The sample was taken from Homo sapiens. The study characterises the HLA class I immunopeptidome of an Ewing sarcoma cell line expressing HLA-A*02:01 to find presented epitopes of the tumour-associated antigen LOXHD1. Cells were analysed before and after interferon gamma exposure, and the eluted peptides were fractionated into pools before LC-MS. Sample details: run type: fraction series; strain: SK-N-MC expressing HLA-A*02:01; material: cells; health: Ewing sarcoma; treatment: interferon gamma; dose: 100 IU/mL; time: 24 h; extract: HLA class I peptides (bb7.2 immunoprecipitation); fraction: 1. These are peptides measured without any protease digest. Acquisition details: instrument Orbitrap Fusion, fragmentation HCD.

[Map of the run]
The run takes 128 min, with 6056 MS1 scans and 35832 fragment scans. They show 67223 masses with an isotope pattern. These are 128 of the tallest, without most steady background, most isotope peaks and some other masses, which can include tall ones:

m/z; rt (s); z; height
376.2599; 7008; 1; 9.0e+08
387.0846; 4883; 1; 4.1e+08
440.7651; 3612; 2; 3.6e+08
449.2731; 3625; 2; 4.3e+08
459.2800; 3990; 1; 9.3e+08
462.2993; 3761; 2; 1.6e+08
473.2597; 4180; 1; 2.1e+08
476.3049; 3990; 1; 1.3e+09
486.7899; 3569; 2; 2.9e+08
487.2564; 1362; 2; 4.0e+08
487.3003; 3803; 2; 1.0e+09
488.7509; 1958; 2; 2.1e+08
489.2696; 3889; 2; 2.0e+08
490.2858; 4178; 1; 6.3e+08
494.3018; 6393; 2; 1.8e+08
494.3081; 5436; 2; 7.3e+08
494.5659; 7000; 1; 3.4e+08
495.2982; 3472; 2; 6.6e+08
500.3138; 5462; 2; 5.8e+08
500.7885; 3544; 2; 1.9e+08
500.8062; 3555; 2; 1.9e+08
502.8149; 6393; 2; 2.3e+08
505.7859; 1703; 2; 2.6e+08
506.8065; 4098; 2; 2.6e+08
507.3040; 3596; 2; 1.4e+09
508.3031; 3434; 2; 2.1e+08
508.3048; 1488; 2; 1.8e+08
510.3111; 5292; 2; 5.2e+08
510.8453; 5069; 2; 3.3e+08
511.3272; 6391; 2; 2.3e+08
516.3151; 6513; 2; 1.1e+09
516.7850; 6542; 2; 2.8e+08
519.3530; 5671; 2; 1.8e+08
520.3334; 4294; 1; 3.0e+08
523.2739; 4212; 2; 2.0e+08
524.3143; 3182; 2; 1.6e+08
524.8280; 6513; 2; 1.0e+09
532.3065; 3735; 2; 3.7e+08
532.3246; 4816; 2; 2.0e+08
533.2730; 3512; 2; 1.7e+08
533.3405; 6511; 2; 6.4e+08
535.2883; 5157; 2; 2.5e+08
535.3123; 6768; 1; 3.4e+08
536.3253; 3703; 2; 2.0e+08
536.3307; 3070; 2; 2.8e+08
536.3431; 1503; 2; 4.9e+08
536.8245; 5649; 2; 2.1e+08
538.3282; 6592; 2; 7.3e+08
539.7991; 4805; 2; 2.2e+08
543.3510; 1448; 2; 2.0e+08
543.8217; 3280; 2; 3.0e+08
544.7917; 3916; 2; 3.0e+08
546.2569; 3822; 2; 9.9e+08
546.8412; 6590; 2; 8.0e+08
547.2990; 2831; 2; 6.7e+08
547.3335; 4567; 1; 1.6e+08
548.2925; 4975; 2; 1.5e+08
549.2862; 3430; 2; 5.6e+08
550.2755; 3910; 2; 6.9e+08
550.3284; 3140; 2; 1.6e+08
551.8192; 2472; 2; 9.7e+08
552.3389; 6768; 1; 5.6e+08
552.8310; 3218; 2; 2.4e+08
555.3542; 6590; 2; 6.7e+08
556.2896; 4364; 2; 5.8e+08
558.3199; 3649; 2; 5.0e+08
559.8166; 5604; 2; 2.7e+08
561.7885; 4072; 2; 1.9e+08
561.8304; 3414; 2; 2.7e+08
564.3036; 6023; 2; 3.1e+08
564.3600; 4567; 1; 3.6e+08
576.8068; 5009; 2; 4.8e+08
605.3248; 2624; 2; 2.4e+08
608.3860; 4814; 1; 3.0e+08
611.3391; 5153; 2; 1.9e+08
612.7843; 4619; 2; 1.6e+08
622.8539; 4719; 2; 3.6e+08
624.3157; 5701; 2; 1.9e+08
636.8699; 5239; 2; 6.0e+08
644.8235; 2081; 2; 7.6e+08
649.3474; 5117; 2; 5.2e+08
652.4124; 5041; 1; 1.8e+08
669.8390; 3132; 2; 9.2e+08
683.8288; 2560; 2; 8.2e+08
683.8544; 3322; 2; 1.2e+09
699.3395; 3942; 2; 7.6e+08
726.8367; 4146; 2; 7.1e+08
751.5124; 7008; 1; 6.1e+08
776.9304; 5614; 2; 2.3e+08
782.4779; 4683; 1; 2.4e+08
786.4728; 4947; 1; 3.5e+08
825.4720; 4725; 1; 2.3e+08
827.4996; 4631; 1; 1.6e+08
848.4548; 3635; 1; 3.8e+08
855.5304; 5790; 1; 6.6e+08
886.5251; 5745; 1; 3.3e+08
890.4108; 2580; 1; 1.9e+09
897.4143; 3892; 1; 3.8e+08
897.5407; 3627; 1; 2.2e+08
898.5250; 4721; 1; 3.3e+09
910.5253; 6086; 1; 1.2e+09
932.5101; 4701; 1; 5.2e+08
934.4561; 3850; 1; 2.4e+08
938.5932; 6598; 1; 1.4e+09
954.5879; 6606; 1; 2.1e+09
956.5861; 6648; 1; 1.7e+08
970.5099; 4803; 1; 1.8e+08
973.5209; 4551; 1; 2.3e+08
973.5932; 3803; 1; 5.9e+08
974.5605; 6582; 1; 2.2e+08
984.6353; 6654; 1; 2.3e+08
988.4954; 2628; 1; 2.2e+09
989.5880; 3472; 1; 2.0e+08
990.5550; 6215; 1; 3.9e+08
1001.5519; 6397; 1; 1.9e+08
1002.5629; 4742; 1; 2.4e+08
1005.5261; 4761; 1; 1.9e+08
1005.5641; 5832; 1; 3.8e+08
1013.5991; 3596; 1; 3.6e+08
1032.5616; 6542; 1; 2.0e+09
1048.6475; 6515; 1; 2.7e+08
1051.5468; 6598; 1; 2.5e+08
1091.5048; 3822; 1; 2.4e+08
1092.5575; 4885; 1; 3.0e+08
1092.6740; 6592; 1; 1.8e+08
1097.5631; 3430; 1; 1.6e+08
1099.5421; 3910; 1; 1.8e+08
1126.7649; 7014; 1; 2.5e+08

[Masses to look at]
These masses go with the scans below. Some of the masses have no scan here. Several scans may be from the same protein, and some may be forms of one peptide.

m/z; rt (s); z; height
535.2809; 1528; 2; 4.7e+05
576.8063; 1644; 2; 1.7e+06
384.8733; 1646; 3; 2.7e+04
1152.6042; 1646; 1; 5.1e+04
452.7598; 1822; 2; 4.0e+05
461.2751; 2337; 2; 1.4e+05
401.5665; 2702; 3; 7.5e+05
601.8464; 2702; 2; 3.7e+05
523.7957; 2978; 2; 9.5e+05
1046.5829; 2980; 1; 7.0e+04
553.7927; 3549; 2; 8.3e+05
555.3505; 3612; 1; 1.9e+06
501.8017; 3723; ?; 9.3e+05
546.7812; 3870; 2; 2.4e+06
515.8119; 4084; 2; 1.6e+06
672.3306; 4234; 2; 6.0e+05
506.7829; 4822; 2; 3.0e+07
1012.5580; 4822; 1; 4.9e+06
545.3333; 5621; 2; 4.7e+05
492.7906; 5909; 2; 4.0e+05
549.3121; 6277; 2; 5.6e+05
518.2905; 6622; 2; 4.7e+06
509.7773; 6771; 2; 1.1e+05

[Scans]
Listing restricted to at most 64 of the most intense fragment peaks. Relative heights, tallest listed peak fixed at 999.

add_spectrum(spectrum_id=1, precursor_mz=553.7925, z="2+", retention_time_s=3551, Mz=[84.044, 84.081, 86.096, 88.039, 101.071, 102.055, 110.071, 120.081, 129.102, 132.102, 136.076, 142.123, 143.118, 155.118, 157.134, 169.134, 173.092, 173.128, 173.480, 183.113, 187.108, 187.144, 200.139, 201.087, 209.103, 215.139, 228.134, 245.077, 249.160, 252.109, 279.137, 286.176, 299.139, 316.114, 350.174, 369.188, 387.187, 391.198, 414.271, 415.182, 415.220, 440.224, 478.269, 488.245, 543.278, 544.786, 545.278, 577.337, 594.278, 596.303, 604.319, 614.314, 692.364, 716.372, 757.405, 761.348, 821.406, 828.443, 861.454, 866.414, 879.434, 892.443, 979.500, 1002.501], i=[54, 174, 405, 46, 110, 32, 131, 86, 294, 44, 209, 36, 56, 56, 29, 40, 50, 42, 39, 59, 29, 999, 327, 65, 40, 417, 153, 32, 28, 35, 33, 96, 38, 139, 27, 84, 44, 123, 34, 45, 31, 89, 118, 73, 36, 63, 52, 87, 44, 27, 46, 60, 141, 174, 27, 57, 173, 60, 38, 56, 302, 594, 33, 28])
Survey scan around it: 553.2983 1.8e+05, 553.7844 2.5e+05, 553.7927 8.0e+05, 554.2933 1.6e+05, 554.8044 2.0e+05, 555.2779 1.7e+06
First choice: TLAEDVKAM[Oxidation]L - 99%
Marked peaks: 187.14 a2, 892.44 y8, 215.14 b2, 86.10 immonium L/I, 200.14 int KA, 84.08 immonium K-NH3, 821.41 y7, 692.36 y6, 316.11 int AED, 478.27 y4, 286.18 b3, 577.34 y5, 488.25 b9(2+), 201.09 int AE, 544.79 prec-H2O(2+), 828.44 b8, 84.04 immonium E-H2O, 545.28 prec-NH3(2+), 173.09 int AE-CO, 88.04 immonium D, 415.18 int AEDV, 132.10 y1, 414.27 y4-CH4SO, 279.14 y2, 245.08 int ED, 102.06 immonium E, 415.22 b4, 757.41 b7, 350.17 y3

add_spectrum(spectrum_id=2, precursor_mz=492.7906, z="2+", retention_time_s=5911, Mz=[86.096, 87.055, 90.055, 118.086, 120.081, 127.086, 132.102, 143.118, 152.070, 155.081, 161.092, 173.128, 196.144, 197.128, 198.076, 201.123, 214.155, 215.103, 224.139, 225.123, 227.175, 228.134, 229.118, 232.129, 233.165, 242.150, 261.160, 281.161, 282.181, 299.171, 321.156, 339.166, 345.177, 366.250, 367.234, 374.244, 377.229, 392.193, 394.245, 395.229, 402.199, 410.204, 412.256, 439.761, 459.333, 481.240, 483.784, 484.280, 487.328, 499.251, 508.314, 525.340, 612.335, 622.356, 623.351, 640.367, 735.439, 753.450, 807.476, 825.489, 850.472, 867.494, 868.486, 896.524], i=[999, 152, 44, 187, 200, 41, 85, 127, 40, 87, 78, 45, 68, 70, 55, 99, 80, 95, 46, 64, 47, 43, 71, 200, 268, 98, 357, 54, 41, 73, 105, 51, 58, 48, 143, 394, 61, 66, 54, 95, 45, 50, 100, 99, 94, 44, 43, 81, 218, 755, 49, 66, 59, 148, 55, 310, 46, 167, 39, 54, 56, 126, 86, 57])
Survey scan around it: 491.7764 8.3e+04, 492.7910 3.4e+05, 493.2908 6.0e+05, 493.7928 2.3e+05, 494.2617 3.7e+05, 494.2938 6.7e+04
First choice: QLGIIDINV - 99%
Marked peaks: 86.10 immonium L/I, 640.37 b6, 232.13 y2, 118.09 y1, 753.45 b7, 87.06 immonium N, 622.36 b6-H2O, 867.49 b8, 412.26 b4, 201.12 int ID-CO, 242.15 b2, 395.23 b4-NH3, 215.10 y2-NH3, 484.28 prec-NH3(2+), 214.16 a2, 299.17 b3, 229.12 int ID, 525.34 b5, 225.12 b2-NH3, 850.47 b8-NH3, 281.16 b3-H2O, 394.25 b4-H2O, 508.31 b5-NH3, 227.18 int II, 224.14 b2-H2O, 735.44 b7-H2O, 228.13 int IN, 483.78 prec-H2O(2+)
Probable co-eluting peptide: FLLLPGPSAA, 2+, precursor 493.29. Ions: 90.06 y1, 161.09 y2, 261.16 b2, 345.18 y4, 374.24 b3, 402.20 y5, 487.33 b4, 499.25 y6, 612.34 y7, 825.49 b8, 896.52 b9

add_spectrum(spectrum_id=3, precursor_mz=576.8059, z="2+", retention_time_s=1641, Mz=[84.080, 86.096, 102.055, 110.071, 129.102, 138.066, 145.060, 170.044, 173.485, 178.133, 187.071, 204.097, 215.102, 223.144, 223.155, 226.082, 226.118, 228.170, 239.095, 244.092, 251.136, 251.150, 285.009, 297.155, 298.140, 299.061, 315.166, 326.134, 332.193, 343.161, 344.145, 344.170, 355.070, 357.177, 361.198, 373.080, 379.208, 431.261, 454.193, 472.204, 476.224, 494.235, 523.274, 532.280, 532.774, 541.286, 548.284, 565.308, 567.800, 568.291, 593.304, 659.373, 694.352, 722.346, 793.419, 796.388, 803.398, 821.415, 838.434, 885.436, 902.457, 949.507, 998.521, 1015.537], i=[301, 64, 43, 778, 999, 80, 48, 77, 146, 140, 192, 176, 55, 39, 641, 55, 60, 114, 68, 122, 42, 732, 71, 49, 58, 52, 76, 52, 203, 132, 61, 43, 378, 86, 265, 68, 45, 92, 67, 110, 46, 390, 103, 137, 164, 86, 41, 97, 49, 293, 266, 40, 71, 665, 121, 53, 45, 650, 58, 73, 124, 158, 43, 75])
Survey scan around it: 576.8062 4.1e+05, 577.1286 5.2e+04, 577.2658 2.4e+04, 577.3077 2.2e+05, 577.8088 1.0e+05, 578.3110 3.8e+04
First choice: HLQDVEVKNA - 99%
Marked peaks: 110.07 immonium H, 251.15 b2, 722.35 b6, 821.42 b7, 223.16 a2, 494.24 b4, 84.08 immonium K-NH3, 568.29 prec-NH3(2+), 593.30 b5, 361.20 b3-H2O, 332.19 y3, 187.07 y2-NH3, 204.10 y2, 949.51 b8, 532.28 b9(2+), 343.16 int QDV, 902.46 y8, 244.09 int QD, 793.42 a7, 228.17 int VK, 472.20 int QDVE, 523.27 b9-H2O(2+), 565.31 a5, 431.26 y4, 357.18 int LQD, 315.17 y3-NH3, 1015.54 y9, 885.44 y8-NH3, 694.35 a6, 86.10 immonium L/I, 344.15 int DVE, 215.10 int DV, 326.13 int DVE-H2O, 297.16 b5(2+), 567.80 prec-H2O(2+), 476.22 b4-H2O, 803.40 b7-H2O, 379.21 b3, 102.06 immonium E, 998.52 y9-NH3, 659.37 y6

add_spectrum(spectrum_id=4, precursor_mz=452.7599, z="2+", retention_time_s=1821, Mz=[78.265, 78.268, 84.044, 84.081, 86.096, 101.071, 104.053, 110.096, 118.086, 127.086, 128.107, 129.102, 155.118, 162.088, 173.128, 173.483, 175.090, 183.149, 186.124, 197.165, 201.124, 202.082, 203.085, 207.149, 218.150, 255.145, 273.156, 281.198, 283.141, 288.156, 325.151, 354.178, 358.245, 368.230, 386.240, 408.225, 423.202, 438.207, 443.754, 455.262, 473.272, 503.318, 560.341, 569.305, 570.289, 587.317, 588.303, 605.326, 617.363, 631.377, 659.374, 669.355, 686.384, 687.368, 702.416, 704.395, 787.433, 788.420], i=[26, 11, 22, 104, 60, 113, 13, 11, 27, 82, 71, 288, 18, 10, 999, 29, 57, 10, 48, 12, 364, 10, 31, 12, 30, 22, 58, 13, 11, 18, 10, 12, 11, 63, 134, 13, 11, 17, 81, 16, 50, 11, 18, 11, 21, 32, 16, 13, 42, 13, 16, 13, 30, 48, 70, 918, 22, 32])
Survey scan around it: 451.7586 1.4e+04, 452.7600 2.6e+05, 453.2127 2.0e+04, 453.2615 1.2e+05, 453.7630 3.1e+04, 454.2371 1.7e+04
First choice: TVSGKLSNV - 99%
Marked peaks: 173.13 a2, 704.40 y7, 201.12 b2, 386.24 int SGKL, 84.08 immonium K-NH3, 443.75 prec-H2O(2+), 86.10 immonium L/I, 273.16 int SGK, 473.27 b5, 687.37 y7-NH3, 186.12 int GK, 617.36 y6, 686.38 y7-H2O, 118.09 y1, 255.15 int SGK-H2O, 787.43 b8, 560.34 y5, 288.16 b3, 455.26 b5-H2O, 202.08 int SN

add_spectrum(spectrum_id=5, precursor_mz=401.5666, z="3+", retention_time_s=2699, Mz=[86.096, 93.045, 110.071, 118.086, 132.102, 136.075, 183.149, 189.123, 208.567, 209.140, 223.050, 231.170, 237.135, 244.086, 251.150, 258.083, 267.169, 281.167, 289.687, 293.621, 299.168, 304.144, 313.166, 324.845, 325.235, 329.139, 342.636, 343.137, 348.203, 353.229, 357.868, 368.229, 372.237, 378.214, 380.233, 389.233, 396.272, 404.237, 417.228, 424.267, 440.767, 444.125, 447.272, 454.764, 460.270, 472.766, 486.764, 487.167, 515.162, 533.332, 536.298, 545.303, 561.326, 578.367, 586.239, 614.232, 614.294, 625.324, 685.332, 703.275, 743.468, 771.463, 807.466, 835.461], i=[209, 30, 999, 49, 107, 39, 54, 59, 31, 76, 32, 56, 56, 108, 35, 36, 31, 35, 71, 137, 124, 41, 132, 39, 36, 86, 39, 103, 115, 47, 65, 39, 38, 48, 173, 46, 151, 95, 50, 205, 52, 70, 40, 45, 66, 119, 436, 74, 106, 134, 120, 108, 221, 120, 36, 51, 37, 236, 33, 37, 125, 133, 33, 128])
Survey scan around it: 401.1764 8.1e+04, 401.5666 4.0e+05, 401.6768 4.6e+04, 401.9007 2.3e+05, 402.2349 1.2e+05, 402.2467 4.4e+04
First choice: RM[Oxidation]LAHPLHVI - 99%
Marked peaks: 110.07 immonium H, 486.76 b8(2+), 625.32 b5, 561.33 b5-CH4SO, 86.10 immonium L/I, 424.27 b4-CH4SO, 380.23 prec-CH4SO(3+), 771.46 b7-CH4SO, 313.17 b5(2+), 835.46 b7, 536.30 b9(2+), 578.37 y5, 348.20 int HPL, 132.10 y1, 209.14 int HV-CO, 289.69 y5(2+), 231.17 y2, 237.14 int HV, 417.23 b3, 353.23 b3-CH4SO, 389.23 a3, 304.14 b2, 447.27 int PLHV, 368.23 y3, 251.15 int LH, 807.47 a7

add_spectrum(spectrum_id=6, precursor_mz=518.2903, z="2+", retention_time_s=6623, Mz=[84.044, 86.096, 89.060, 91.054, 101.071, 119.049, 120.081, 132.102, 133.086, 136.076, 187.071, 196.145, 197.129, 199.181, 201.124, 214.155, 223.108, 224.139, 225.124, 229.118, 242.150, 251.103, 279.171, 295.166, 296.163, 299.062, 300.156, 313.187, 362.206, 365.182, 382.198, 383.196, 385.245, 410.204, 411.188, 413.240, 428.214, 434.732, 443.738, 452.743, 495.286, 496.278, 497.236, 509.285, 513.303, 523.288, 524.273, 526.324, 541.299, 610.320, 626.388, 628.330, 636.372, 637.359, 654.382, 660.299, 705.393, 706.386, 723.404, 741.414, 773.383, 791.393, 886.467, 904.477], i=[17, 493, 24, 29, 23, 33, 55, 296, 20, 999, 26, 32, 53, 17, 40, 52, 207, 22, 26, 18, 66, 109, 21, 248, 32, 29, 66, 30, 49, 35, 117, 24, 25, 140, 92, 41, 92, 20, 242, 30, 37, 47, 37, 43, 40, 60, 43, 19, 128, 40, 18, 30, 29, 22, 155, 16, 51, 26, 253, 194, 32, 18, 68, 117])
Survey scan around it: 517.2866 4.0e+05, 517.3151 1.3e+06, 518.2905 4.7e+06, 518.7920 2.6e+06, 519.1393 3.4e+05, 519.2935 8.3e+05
First choice: QLADIISYL - 99%
Marked peaks: 136.08 immonium Y, 86.10 immonium L/I, 132.10 y1, 295.17 y2, 223.11 int SY-CO, 741.41 b7, 654.38 b6, 410.20 b4-H2O, 541.30 b5, 382.20 y3, 904.48 b8, 251.10 int SY, 411.19 b4-NH3, 428.21 b4, 886.47 b8-H2O, 300.16 int LAD, 242.15 b2, 523.29 b5-H2O, 214.16 a2, 509.29 prec-H2O(2+), 524.27 b5-NH3, 413.24 int LADI, 201.12 int IS, 513.30 a5, 495.29 y4, 296.16 b3-NH3, 313.19 b3, 636.37 b6-H2O, 225.12 b2-NH3, 187.07 int AD, 101.07 a1, 224.14 b2-H2O, 637.36 b6-NH3, 229.12 int DI, 626.39 a6, 84.04 immonium Q-NH3

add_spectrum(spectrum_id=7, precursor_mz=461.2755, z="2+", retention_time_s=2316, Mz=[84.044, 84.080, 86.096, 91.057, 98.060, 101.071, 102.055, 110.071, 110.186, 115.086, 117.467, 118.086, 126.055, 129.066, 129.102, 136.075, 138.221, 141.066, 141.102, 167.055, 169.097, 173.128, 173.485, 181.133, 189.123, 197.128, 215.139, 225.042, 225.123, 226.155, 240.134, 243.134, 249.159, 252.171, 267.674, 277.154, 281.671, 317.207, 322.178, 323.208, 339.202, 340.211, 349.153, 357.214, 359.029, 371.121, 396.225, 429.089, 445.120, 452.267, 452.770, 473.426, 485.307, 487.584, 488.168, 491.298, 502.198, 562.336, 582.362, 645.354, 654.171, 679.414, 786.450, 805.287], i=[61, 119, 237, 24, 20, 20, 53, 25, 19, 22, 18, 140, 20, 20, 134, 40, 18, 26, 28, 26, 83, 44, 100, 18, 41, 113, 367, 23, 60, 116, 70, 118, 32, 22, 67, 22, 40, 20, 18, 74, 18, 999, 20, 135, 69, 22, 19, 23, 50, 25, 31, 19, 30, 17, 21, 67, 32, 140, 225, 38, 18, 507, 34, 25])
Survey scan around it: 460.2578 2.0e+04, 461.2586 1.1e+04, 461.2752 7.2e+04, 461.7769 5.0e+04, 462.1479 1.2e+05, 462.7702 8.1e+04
First choice: ELPPKPAAV - 95%
Marked peaks: 340.21 y7(2+), 679.41 y7, 215.14 a2, 86.10 immonium L/I, 582.36 y6, 118.09 y1, 562.34 int PPKPAA, 357.21 y4, 84.08 immonium K-NH3, 243.13 b2, 226.16 int PK, 169.10 int PA, 323.21 int PPK, 240.13 int PAA, 491.30 int PPKPA, 84.04 immonium E-H2O, 225.12 b2-H2O, 102.06 a1, 189.12 y2, 645.35 b6-NH3, 786.45 b8-H2O, 485.31 y5, 141.10 int PA-CO, 452.27 prec-H2O(2+), 322.18 b3-H2O, 339.20 y4-H2O

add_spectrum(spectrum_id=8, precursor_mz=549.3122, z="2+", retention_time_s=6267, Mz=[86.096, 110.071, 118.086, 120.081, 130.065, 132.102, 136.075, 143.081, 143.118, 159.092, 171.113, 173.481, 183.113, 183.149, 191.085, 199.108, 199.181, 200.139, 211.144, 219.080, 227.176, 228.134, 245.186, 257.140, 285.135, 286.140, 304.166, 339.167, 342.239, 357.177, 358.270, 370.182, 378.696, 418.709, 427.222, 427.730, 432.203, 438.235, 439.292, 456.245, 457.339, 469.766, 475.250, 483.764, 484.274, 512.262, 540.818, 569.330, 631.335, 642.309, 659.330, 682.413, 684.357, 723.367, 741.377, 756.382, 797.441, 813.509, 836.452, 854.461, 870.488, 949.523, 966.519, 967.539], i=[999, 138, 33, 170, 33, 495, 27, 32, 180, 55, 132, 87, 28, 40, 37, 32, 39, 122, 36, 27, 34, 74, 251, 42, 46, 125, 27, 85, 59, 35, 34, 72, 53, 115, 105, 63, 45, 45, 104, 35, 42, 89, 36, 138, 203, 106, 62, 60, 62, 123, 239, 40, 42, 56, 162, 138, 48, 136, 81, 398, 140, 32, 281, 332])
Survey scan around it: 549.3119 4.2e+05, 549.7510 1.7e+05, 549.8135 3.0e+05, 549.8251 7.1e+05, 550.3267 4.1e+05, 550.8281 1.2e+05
First choice: NLFHFPPLI - 99%
Marked peaks: 86.10 immonium L/I, 132.10 y1, 966.52 b8, 245.19 y2, 659.33 b5, 120.08 immonium F, 870.49 y7, 110.07 immonium H, 756.38 b6, 483.76 b8(2+), 642.31 b5-NH3, 200.14 a2, 418.71 b7-NH3(2+), 512.26 b4, 427.22 b7(2+), 439.29 y4, 228.13 b2, 370.18 b6-NH3(2+), 631.34 a5, 342.24 y3, 378.70 b6(2+), 285.14 int FH, 432.20 int FHF, 257.14 int FH-CO, 183.15 int PL-CO, 211.14 int PL, 475.25 b8-NH3(2+), 227.18 y2-H2O
Probable co-eluting peptide: GLDPTGTVILL, 2+, precursor 549.82. Ions: 171.11 b2, 286.14 b3, 358.27 y3, 457.34 y4, 741.38 b8, 813.51 y8, 854.46 b9

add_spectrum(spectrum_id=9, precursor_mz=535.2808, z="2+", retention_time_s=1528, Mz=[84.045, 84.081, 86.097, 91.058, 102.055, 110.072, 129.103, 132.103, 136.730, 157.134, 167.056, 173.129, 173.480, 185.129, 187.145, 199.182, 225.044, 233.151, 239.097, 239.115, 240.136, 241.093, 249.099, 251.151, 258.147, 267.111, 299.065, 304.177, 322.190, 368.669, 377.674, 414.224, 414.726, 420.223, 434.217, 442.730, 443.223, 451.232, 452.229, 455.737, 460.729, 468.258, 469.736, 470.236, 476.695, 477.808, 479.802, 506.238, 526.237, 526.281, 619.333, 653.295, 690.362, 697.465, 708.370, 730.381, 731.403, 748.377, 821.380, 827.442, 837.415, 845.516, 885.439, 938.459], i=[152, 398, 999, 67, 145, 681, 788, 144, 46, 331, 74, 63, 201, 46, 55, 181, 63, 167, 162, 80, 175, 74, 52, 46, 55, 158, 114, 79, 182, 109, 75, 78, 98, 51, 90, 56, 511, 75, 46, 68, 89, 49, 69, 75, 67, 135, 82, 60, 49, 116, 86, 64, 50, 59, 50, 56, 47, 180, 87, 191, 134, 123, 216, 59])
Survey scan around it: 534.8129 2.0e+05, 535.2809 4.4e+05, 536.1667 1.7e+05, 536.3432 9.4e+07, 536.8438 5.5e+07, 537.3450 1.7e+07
First choice: ALHEKEETL - 99%
Marked peaks: 86.10 immonium L/I, 110.07 immonium H, 443.22 y7(2+), 84.08 immonium K-NH3, 157.13 a2, 885.44 y7, 322.19 b3, 748.38 y6, 240.14 int EK-H2O, 233.15 y2, 267.11 int HE, 84.05 immonium E-H2O, 102.06 immonium E, 132.10 y1, 837.42 b7, 526.28 prec-H2O(2+), 434.22 y7-H2O(2+), 460.73 b8-H2O(2+), 619.33 y5, 239.12 int HE-CO, 304.18 b3-H2O, 451.23 b4, 470.24 b8(2+) isotope, 469.74 b8(2+), 938.46 b8, 258.15 int EK, 249.10 int HE-H2O, 708.37 b6, 690.36 b6-H2O, 185.13 b2, 251.15 int LH

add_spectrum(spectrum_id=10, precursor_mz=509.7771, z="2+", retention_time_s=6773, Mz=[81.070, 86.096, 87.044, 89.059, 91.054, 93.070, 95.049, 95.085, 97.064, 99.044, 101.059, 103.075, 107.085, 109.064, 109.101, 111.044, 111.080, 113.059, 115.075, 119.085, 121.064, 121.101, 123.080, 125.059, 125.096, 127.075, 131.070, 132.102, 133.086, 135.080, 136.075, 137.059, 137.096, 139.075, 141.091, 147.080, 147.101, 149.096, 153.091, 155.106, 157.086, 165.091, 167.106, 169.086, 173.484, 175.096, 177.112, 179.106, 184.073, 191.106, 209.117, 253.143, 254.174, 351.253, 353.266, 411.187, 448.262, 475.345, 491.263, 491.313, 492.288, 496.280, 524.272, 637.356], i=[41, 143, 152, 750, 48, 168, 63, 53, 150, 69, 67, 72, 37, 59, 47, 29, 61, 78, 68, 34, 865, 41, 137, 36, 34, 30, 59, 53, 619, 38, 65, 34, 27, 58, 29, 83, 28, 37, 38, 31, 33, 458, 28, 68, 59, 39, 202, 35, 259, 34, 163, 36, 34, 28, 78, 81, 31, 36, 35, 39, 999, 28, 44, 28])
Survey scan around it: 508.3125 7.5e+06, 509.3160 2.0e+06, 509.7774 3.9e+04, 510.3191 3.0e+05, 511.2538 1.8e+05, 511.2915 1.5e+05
First choice: DPPTIISYL - 55%; alternatively [Gln->pyro-Glu]-QLADIISYL - 5%
More than one sequence is compatible with the scan.
Marked peaks under the best match: 86.10 immonium L/I, 411.19 b4, 136.08 immonium Y, 132.10 y1, 524.27 b5, 496.28 a5, 637.36 b6

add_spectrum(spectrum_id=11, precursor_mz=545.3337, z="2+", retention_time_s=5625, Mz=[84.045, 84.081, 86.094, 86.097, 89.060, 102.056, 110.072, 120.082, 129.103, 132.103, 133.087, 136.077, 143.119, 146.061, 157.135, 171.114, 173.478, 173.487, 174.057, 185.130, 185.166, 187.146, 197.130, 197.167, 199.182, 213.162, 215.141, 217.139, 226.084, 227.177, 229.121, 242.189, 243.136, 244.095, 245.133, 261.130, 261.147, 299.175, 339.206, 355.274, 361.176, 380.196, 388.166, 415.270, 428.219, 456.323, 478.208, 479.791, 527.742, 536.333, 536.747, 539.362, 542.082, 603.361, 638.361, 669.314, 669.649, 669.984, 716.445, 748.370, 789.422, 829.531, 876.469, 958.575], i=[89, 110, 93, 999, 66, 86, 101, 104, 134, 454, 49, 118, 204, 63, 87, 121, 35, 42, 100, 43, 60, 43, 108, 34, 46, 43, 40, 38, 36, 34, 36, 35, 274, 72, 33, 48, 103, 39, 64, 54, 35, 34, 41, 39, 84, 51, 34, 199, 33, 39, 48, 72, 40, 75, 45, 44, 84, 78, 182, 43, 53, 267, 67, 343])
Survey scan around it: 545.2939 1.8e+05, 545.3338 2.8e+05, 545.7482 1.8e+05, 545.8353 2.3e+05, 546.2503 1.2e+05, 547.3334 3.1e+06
First choice: KLTLM[Oxidation]LLEL - 98%
Marked peaks: 86.10 immonium L/I, 132.10 y1, 958.58 b8, 243.14 y2-H2O, 829.53 b7, 479.79 b8(2+), 716.45 b6, 84.08 immonium K-NH3, 197.13 int LT-H2O, 261.15 y2, 84.05 immonium E-H2O, 102.06 immonium E, 603.36 b5, 539.36 b5-CH4SO, 456.32 b4, 261.13 int LM[Oxidation], 199.18 int LL-CO, 187.15 int LT-CO, 215.14 int LT, 415.27 b7(2+), 536.33 prec-H2O(2+), 242.19 b2, 227.18 int LL

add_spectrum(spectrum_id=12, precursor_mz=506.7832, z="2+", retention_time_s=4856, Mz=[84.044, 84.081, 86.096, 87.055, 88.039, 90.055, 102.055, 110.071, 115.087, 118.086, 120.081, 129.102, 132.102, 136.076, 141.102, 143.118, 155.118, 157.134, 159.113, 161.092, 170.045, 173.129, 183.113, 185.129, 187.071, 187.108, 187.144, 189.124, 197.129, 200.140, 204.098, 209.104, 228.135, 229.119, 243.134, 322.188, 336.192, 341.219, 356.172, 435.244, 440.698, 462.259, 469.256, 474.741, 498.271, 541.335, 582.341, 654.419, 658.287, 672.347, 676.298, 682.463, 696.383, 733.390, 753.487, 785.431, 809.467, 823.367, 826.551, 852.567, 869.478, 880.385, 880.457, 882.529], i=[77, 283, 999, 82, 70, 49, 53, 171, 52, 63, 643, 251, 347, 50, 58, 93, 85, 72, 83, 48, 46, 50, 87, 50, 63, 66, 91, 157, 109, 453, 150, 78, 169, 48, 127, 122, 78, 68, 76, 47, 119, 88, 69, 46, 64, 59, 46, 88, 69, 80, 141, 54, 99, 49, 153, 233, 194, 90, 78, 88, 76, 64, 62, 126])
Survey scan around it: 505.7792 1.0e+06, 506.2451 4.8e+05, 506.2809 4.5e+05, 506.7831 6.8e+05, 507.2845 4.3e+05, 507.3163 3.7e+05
First choice: NLLAHFINA - 99%
Marked peaks: 86.10 immonium L/I, 120.08 immonium F, 200.14 a2, 785.43 y7, 809.47 b7, 110.07 immonium H, 228.14 b2, 204.10 y2, 322.19 int LAH, 696.38 b6, 462.26 b8(2+), 87.06 a1, 672.35 y6, 209.10 int AH, 356.17 int AHF, 157.13 int LA-CO, 469.26 int LAHF, 341.22 b3, 498.27 prec-NH3(2+), 187.07 y2-NH3, 185.13 int LA, 90.06 y1

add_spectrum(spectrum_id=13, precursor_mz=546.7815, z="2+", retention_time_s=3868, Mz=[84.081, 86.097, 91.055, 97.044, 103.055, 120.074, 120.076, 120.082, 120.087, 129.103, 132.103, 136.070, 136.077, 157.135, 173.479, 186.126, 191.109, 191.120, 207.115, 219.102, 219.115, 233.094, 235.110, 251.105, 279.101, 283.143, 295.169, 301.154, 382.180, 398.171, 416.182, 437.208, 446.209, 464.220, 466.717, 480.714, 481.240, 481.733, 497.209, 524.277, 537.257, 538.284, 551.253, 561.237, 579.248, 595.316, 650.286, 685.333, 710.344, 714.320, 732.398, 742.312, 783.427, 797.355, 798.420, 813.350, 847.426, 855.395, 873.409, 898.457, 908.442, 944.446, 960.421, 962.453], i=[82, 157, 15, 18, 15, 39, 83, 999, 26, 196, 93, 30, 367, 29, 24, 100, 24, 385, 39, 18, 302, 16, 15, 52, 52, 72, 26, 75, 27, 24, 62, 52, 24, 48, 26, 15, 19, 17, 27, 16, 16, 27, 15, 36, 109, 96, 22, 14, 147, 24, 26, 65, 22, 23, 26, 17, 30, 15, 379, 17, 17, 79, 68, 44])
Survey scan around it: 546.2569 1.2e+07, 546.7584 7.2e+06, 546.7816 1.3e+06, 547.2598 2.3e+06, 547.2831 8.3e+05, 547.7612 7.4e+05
First choice: ALM[Oxidation]RMLDNL - 50%; alternatively ALMRM[Oxidation]LDNL - 40%
Positional isomers that this scan does not fully resolve.
Marked peaks under the best match: 86.10 immonium L/I, 132.10 y1, 944.45 b8-NH3, 301.15 b5-H2O(2+), 847.43 b7, 157.14 a2, 732.40 b6, 446.21 y7-NH3(2+), 783.43 b7-CH4SO, 481.24 b8(2+), 908.44 y7
Probable co-eluting peptide: FAYDGKDYL, 2+, precursor 546.26. Ions: 219.12 b2, 295.17 y2, 382.18 b3, 497.21 b4, 595.32 y5, 710.34 y6, 797.36 b7, 873.41 y7, 960.42 b8

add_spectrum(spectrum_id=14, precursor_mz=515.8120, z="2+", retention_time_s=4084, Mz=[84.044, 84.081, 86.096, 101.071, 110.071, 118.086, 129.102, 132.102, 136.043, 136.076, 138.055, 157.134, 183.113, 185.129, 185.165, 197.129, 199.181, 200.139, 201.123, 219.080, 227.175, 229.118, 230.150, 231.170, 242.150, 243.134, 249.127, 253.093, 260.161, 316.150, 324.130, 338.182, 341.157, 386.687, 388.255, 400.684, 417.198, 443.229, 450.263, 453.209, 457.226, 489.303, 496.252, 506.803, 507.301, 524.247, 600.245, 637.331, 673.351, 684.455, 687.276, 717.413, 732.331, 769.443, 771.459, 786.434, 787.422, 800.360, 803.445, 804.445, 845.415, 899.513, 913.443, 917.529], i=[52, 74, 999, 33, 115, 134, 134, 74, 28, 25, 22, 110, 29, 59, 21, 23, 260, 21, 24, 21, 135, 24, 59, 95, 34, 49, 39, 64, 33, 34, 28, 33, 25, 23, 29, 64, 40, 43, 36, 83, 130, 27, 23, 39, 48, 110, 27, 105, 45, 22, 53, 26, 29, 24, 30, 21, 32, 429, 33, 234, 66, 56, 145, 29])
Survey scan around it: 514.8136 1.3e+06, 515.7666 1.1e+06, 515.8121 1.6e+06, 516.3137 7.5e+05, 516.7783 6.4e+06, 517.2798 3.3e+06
First choice: LLSDLTKQI - 95%; alternatively LLSKSIEQL - 5%
More than one sequence is compatible with the scan.
Marked peaks under the best match: 86.10 immonium L/I, 199.18 a2, 804.45 y7, 227.18 b2, 132.10 y1, 84.08 immonium K-NH3, 230.15 int TK, 899.51 b8, 84.04 immonium Q-NH3, 243.13 y2-NH3, 507.30 prec-NH3(2+), 417.20 int SDLT, 506.80 prec-H2O(2+), 450.26 b8(2+), 242.15 y2-H2O, 316.15 int LSD, 260.16 y2, 101.07 immonium Q, 787.42 y7-NH3, 771.46 b7, 917.53 y8, 388.26 y3, 183.11 int LS-H2O, 489.30 y4, 717.41 y6, 201.12 int LS, 229.12 int DL, 786.43 y7-H2O

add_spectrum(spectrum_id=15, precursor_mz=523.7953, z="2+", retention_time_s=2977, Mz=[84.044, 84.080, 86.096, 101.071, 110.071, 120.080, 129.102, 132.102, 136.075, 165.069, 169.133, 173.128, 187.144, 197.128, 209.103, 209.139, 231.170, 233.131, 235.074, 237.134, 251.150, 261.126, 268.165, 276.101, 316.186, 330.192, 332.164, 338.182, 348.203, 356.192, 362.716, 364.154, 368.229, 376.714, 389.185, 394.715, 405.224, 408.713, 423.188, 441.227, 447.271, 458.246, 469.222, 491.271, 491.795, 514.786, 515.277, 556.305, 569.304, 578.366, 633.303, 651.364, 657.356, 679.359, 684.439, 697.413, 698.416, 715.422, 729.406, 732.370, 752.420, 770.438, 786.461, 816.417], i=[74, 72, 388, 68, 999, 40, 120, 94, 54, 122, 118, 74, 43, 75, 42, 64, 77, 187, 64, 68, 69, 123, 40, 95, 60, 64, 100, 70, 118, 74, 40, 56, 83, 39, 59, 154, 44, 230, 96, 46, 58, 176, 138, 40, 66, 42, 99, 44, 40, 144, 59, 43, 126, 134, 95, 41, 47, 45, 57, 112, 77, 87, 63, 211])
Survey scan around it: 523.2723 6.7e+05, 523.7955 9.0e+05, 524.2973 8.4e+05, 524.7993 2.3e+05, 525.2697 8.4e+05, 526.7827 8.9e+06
Compared with scan 5, this peptide measures about 156.10 Da lighter. Shared peaks include scan 5's y1, y2, y3 and y5. Moved by the same mass, divided by the ion's charge: scan 5's b3 to 261.13 (b2 here), b5 to 469.22 (b4 here), b7 to 679.36 (b6 here), b8(2+) to 408.71 (b7(2+) here), b9(2+) to 458.25 (b8(2+) here).
First choice: M[Oxidation]LAHPLHVI - 99%
Marked peaks: 110.07 immonium H, 86.10 immonium L/I, 408.71 b7(2+), 816.42 b7, 233.13 a2, 458.25 b8(2+), 578.37 y5, 469.22 b4, 679.36 b6, 261.13 b2, 348.20 int HPL, 332.16 b3, 515.28 prec-NH3(2+), 132.10 y1, 368.23 y3, 752.42 b7-CH4SO, 231.17 y2, 197.13 b2-CH4SO, 251.15 int LH, 237.13 int HV, 491.80 prec-CH4SO(2+), 209.14 int HV-CO, 786.46 y7, 447.27 int PLHV, 441.23 a4, 715.42 y6, 405.22 b4-CH4SO, 651.36 a6, 514.79 prec-H2O(2+), 209.10 int AH, 268.17 b3-CH4SO

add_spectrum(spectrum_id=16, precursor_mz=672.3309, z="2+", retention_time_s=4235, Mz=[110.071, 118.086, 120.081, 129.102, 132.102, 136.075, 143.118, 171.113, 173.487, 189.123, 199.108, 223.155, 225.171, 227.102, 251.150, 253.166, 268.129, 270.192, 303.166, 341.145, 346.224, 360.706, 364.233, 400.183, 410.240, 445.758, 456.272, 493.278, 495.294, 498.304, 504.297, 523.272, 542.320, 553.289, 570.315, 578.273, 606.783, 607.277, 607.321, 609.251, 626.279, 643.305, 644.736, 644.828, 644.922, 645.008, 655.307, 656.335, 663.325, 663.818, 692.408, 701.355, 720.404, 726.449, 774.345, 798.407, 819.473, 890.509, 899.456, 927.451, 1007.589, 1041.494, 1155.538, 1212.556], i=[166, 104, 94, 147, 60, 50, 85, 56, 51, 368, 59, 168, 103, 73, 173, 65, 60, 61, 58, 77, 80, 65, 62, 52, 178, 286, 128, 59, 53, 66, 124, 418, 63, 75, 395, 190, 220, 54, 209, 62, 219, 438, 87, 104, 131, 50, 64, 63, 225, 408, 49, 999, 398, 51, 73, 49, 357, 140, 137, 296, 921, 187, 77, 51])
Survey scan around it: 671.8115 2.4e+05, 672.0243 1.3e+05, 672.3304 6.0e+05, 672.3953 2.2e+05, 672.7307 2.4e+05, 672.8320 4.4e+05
First choice: RLWNMPENNGL - 99%
Marked peaks: 701.36 b5, 643.31 y6, 663.82 prec-NH3(2+), 570.32 b4, 189.12 y2, 927.45 b7, 663.33 prec-H2O(2+), 606.78 b10(2+), 626.28 y6-NH3, 578.27 b9(2+), 1041.49 b8, 899.46 a7, 456.27 b3, 1155.54 b9, 341.15 int PEN, 553.29 b4-NH3, 774.35 y7, 227.10 int PE, 253.17 b2-NH3, 542.32 a4, 270.19 b2, 132.10 y1, 199.11 int PE-CO, 303.17 y3, 171.11 y2-H2O, 400.18 y4-NH3, 1212.56 b10, 798.41 b6

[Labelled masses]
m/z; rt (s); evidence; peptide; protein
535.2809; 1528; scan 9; ALHEKEETL; PCNT
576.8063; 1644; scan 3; HLQDVEVKNA; TRIM4
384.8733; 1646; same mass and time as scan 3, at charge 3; HLQDVEVKNA; TRIM4
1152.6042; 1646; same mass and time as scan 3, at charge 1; HLQDVEVKNA; TRIM4
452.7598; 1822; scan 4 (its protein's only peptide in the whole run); TVSGKLSNV; SH3D19 (rests on one peptide)
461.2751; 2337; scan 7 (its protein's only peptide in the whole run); ELPPKPAAV; TET2 (rests on one peptide)
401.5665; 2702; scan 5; RM[Oxidation]LAHPLHVI; MTCH1
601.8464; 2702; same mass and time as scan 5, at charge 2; RM[Oxidation]LAHPLHVI; MTCH1
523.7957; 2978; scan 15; M[Oxidation]LAHPLHVI; MTCH1
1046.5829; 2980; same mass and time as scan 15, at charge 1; M[Oxidation]LAHPLHVI; MTCH1
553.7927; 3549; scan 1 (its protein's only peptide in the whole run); TLAEDVKAM[Oxidation]L; NANP (rests on one peptide)
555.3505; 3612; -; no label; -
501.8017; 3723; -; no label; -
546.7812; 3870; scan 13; ALM[Oxidation]RMLDNL (site uncertain); ADD1 (or a close relative)
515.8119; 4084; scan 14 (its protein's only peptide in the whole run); LLSDLTKQI; PRDX3 (rests on one peptide)
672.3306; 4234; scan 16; RLWNMPENNGL; DBR1
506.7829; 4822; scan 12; NLLAHFINA; MTCH1
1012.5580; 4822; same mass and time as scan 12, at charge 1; NLLAHFINA; MTCH1
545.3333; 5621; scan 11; KLTLM[Oxidation]LLEL; PCNT
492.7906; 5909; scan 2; QLGIIDINV; DBR1
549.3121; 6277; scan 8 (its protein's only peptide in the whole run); NLFHFPPLI; MAP3K20 (rests on one peptide)
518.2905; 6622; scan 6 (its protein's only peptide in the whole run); QLADIISYL; ZBTB37 (rests on one peptide)
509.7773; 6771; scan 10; DPPTIISYL (uncertain); -

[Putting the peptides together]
- Scans 2 and 16: 2 peptides of Lariat debranching enzyme (DBR1, Q9UK59). These scans cover residues 301-311 and 373-381 of its 544 residues.
- Scans 5, 12 and 15: 3 peptides of Mitochondrial carrier homolog 1 (MTCH1, Q9NZJ7). These scans cover residues 209-218 and 271-279 of its 389 residues.
- Scans 9 and 11: 2 peptides of Pericentrin (PCNT, O95613). These scans cover residues 766-774 and 1065-1073 of its 3336 residues.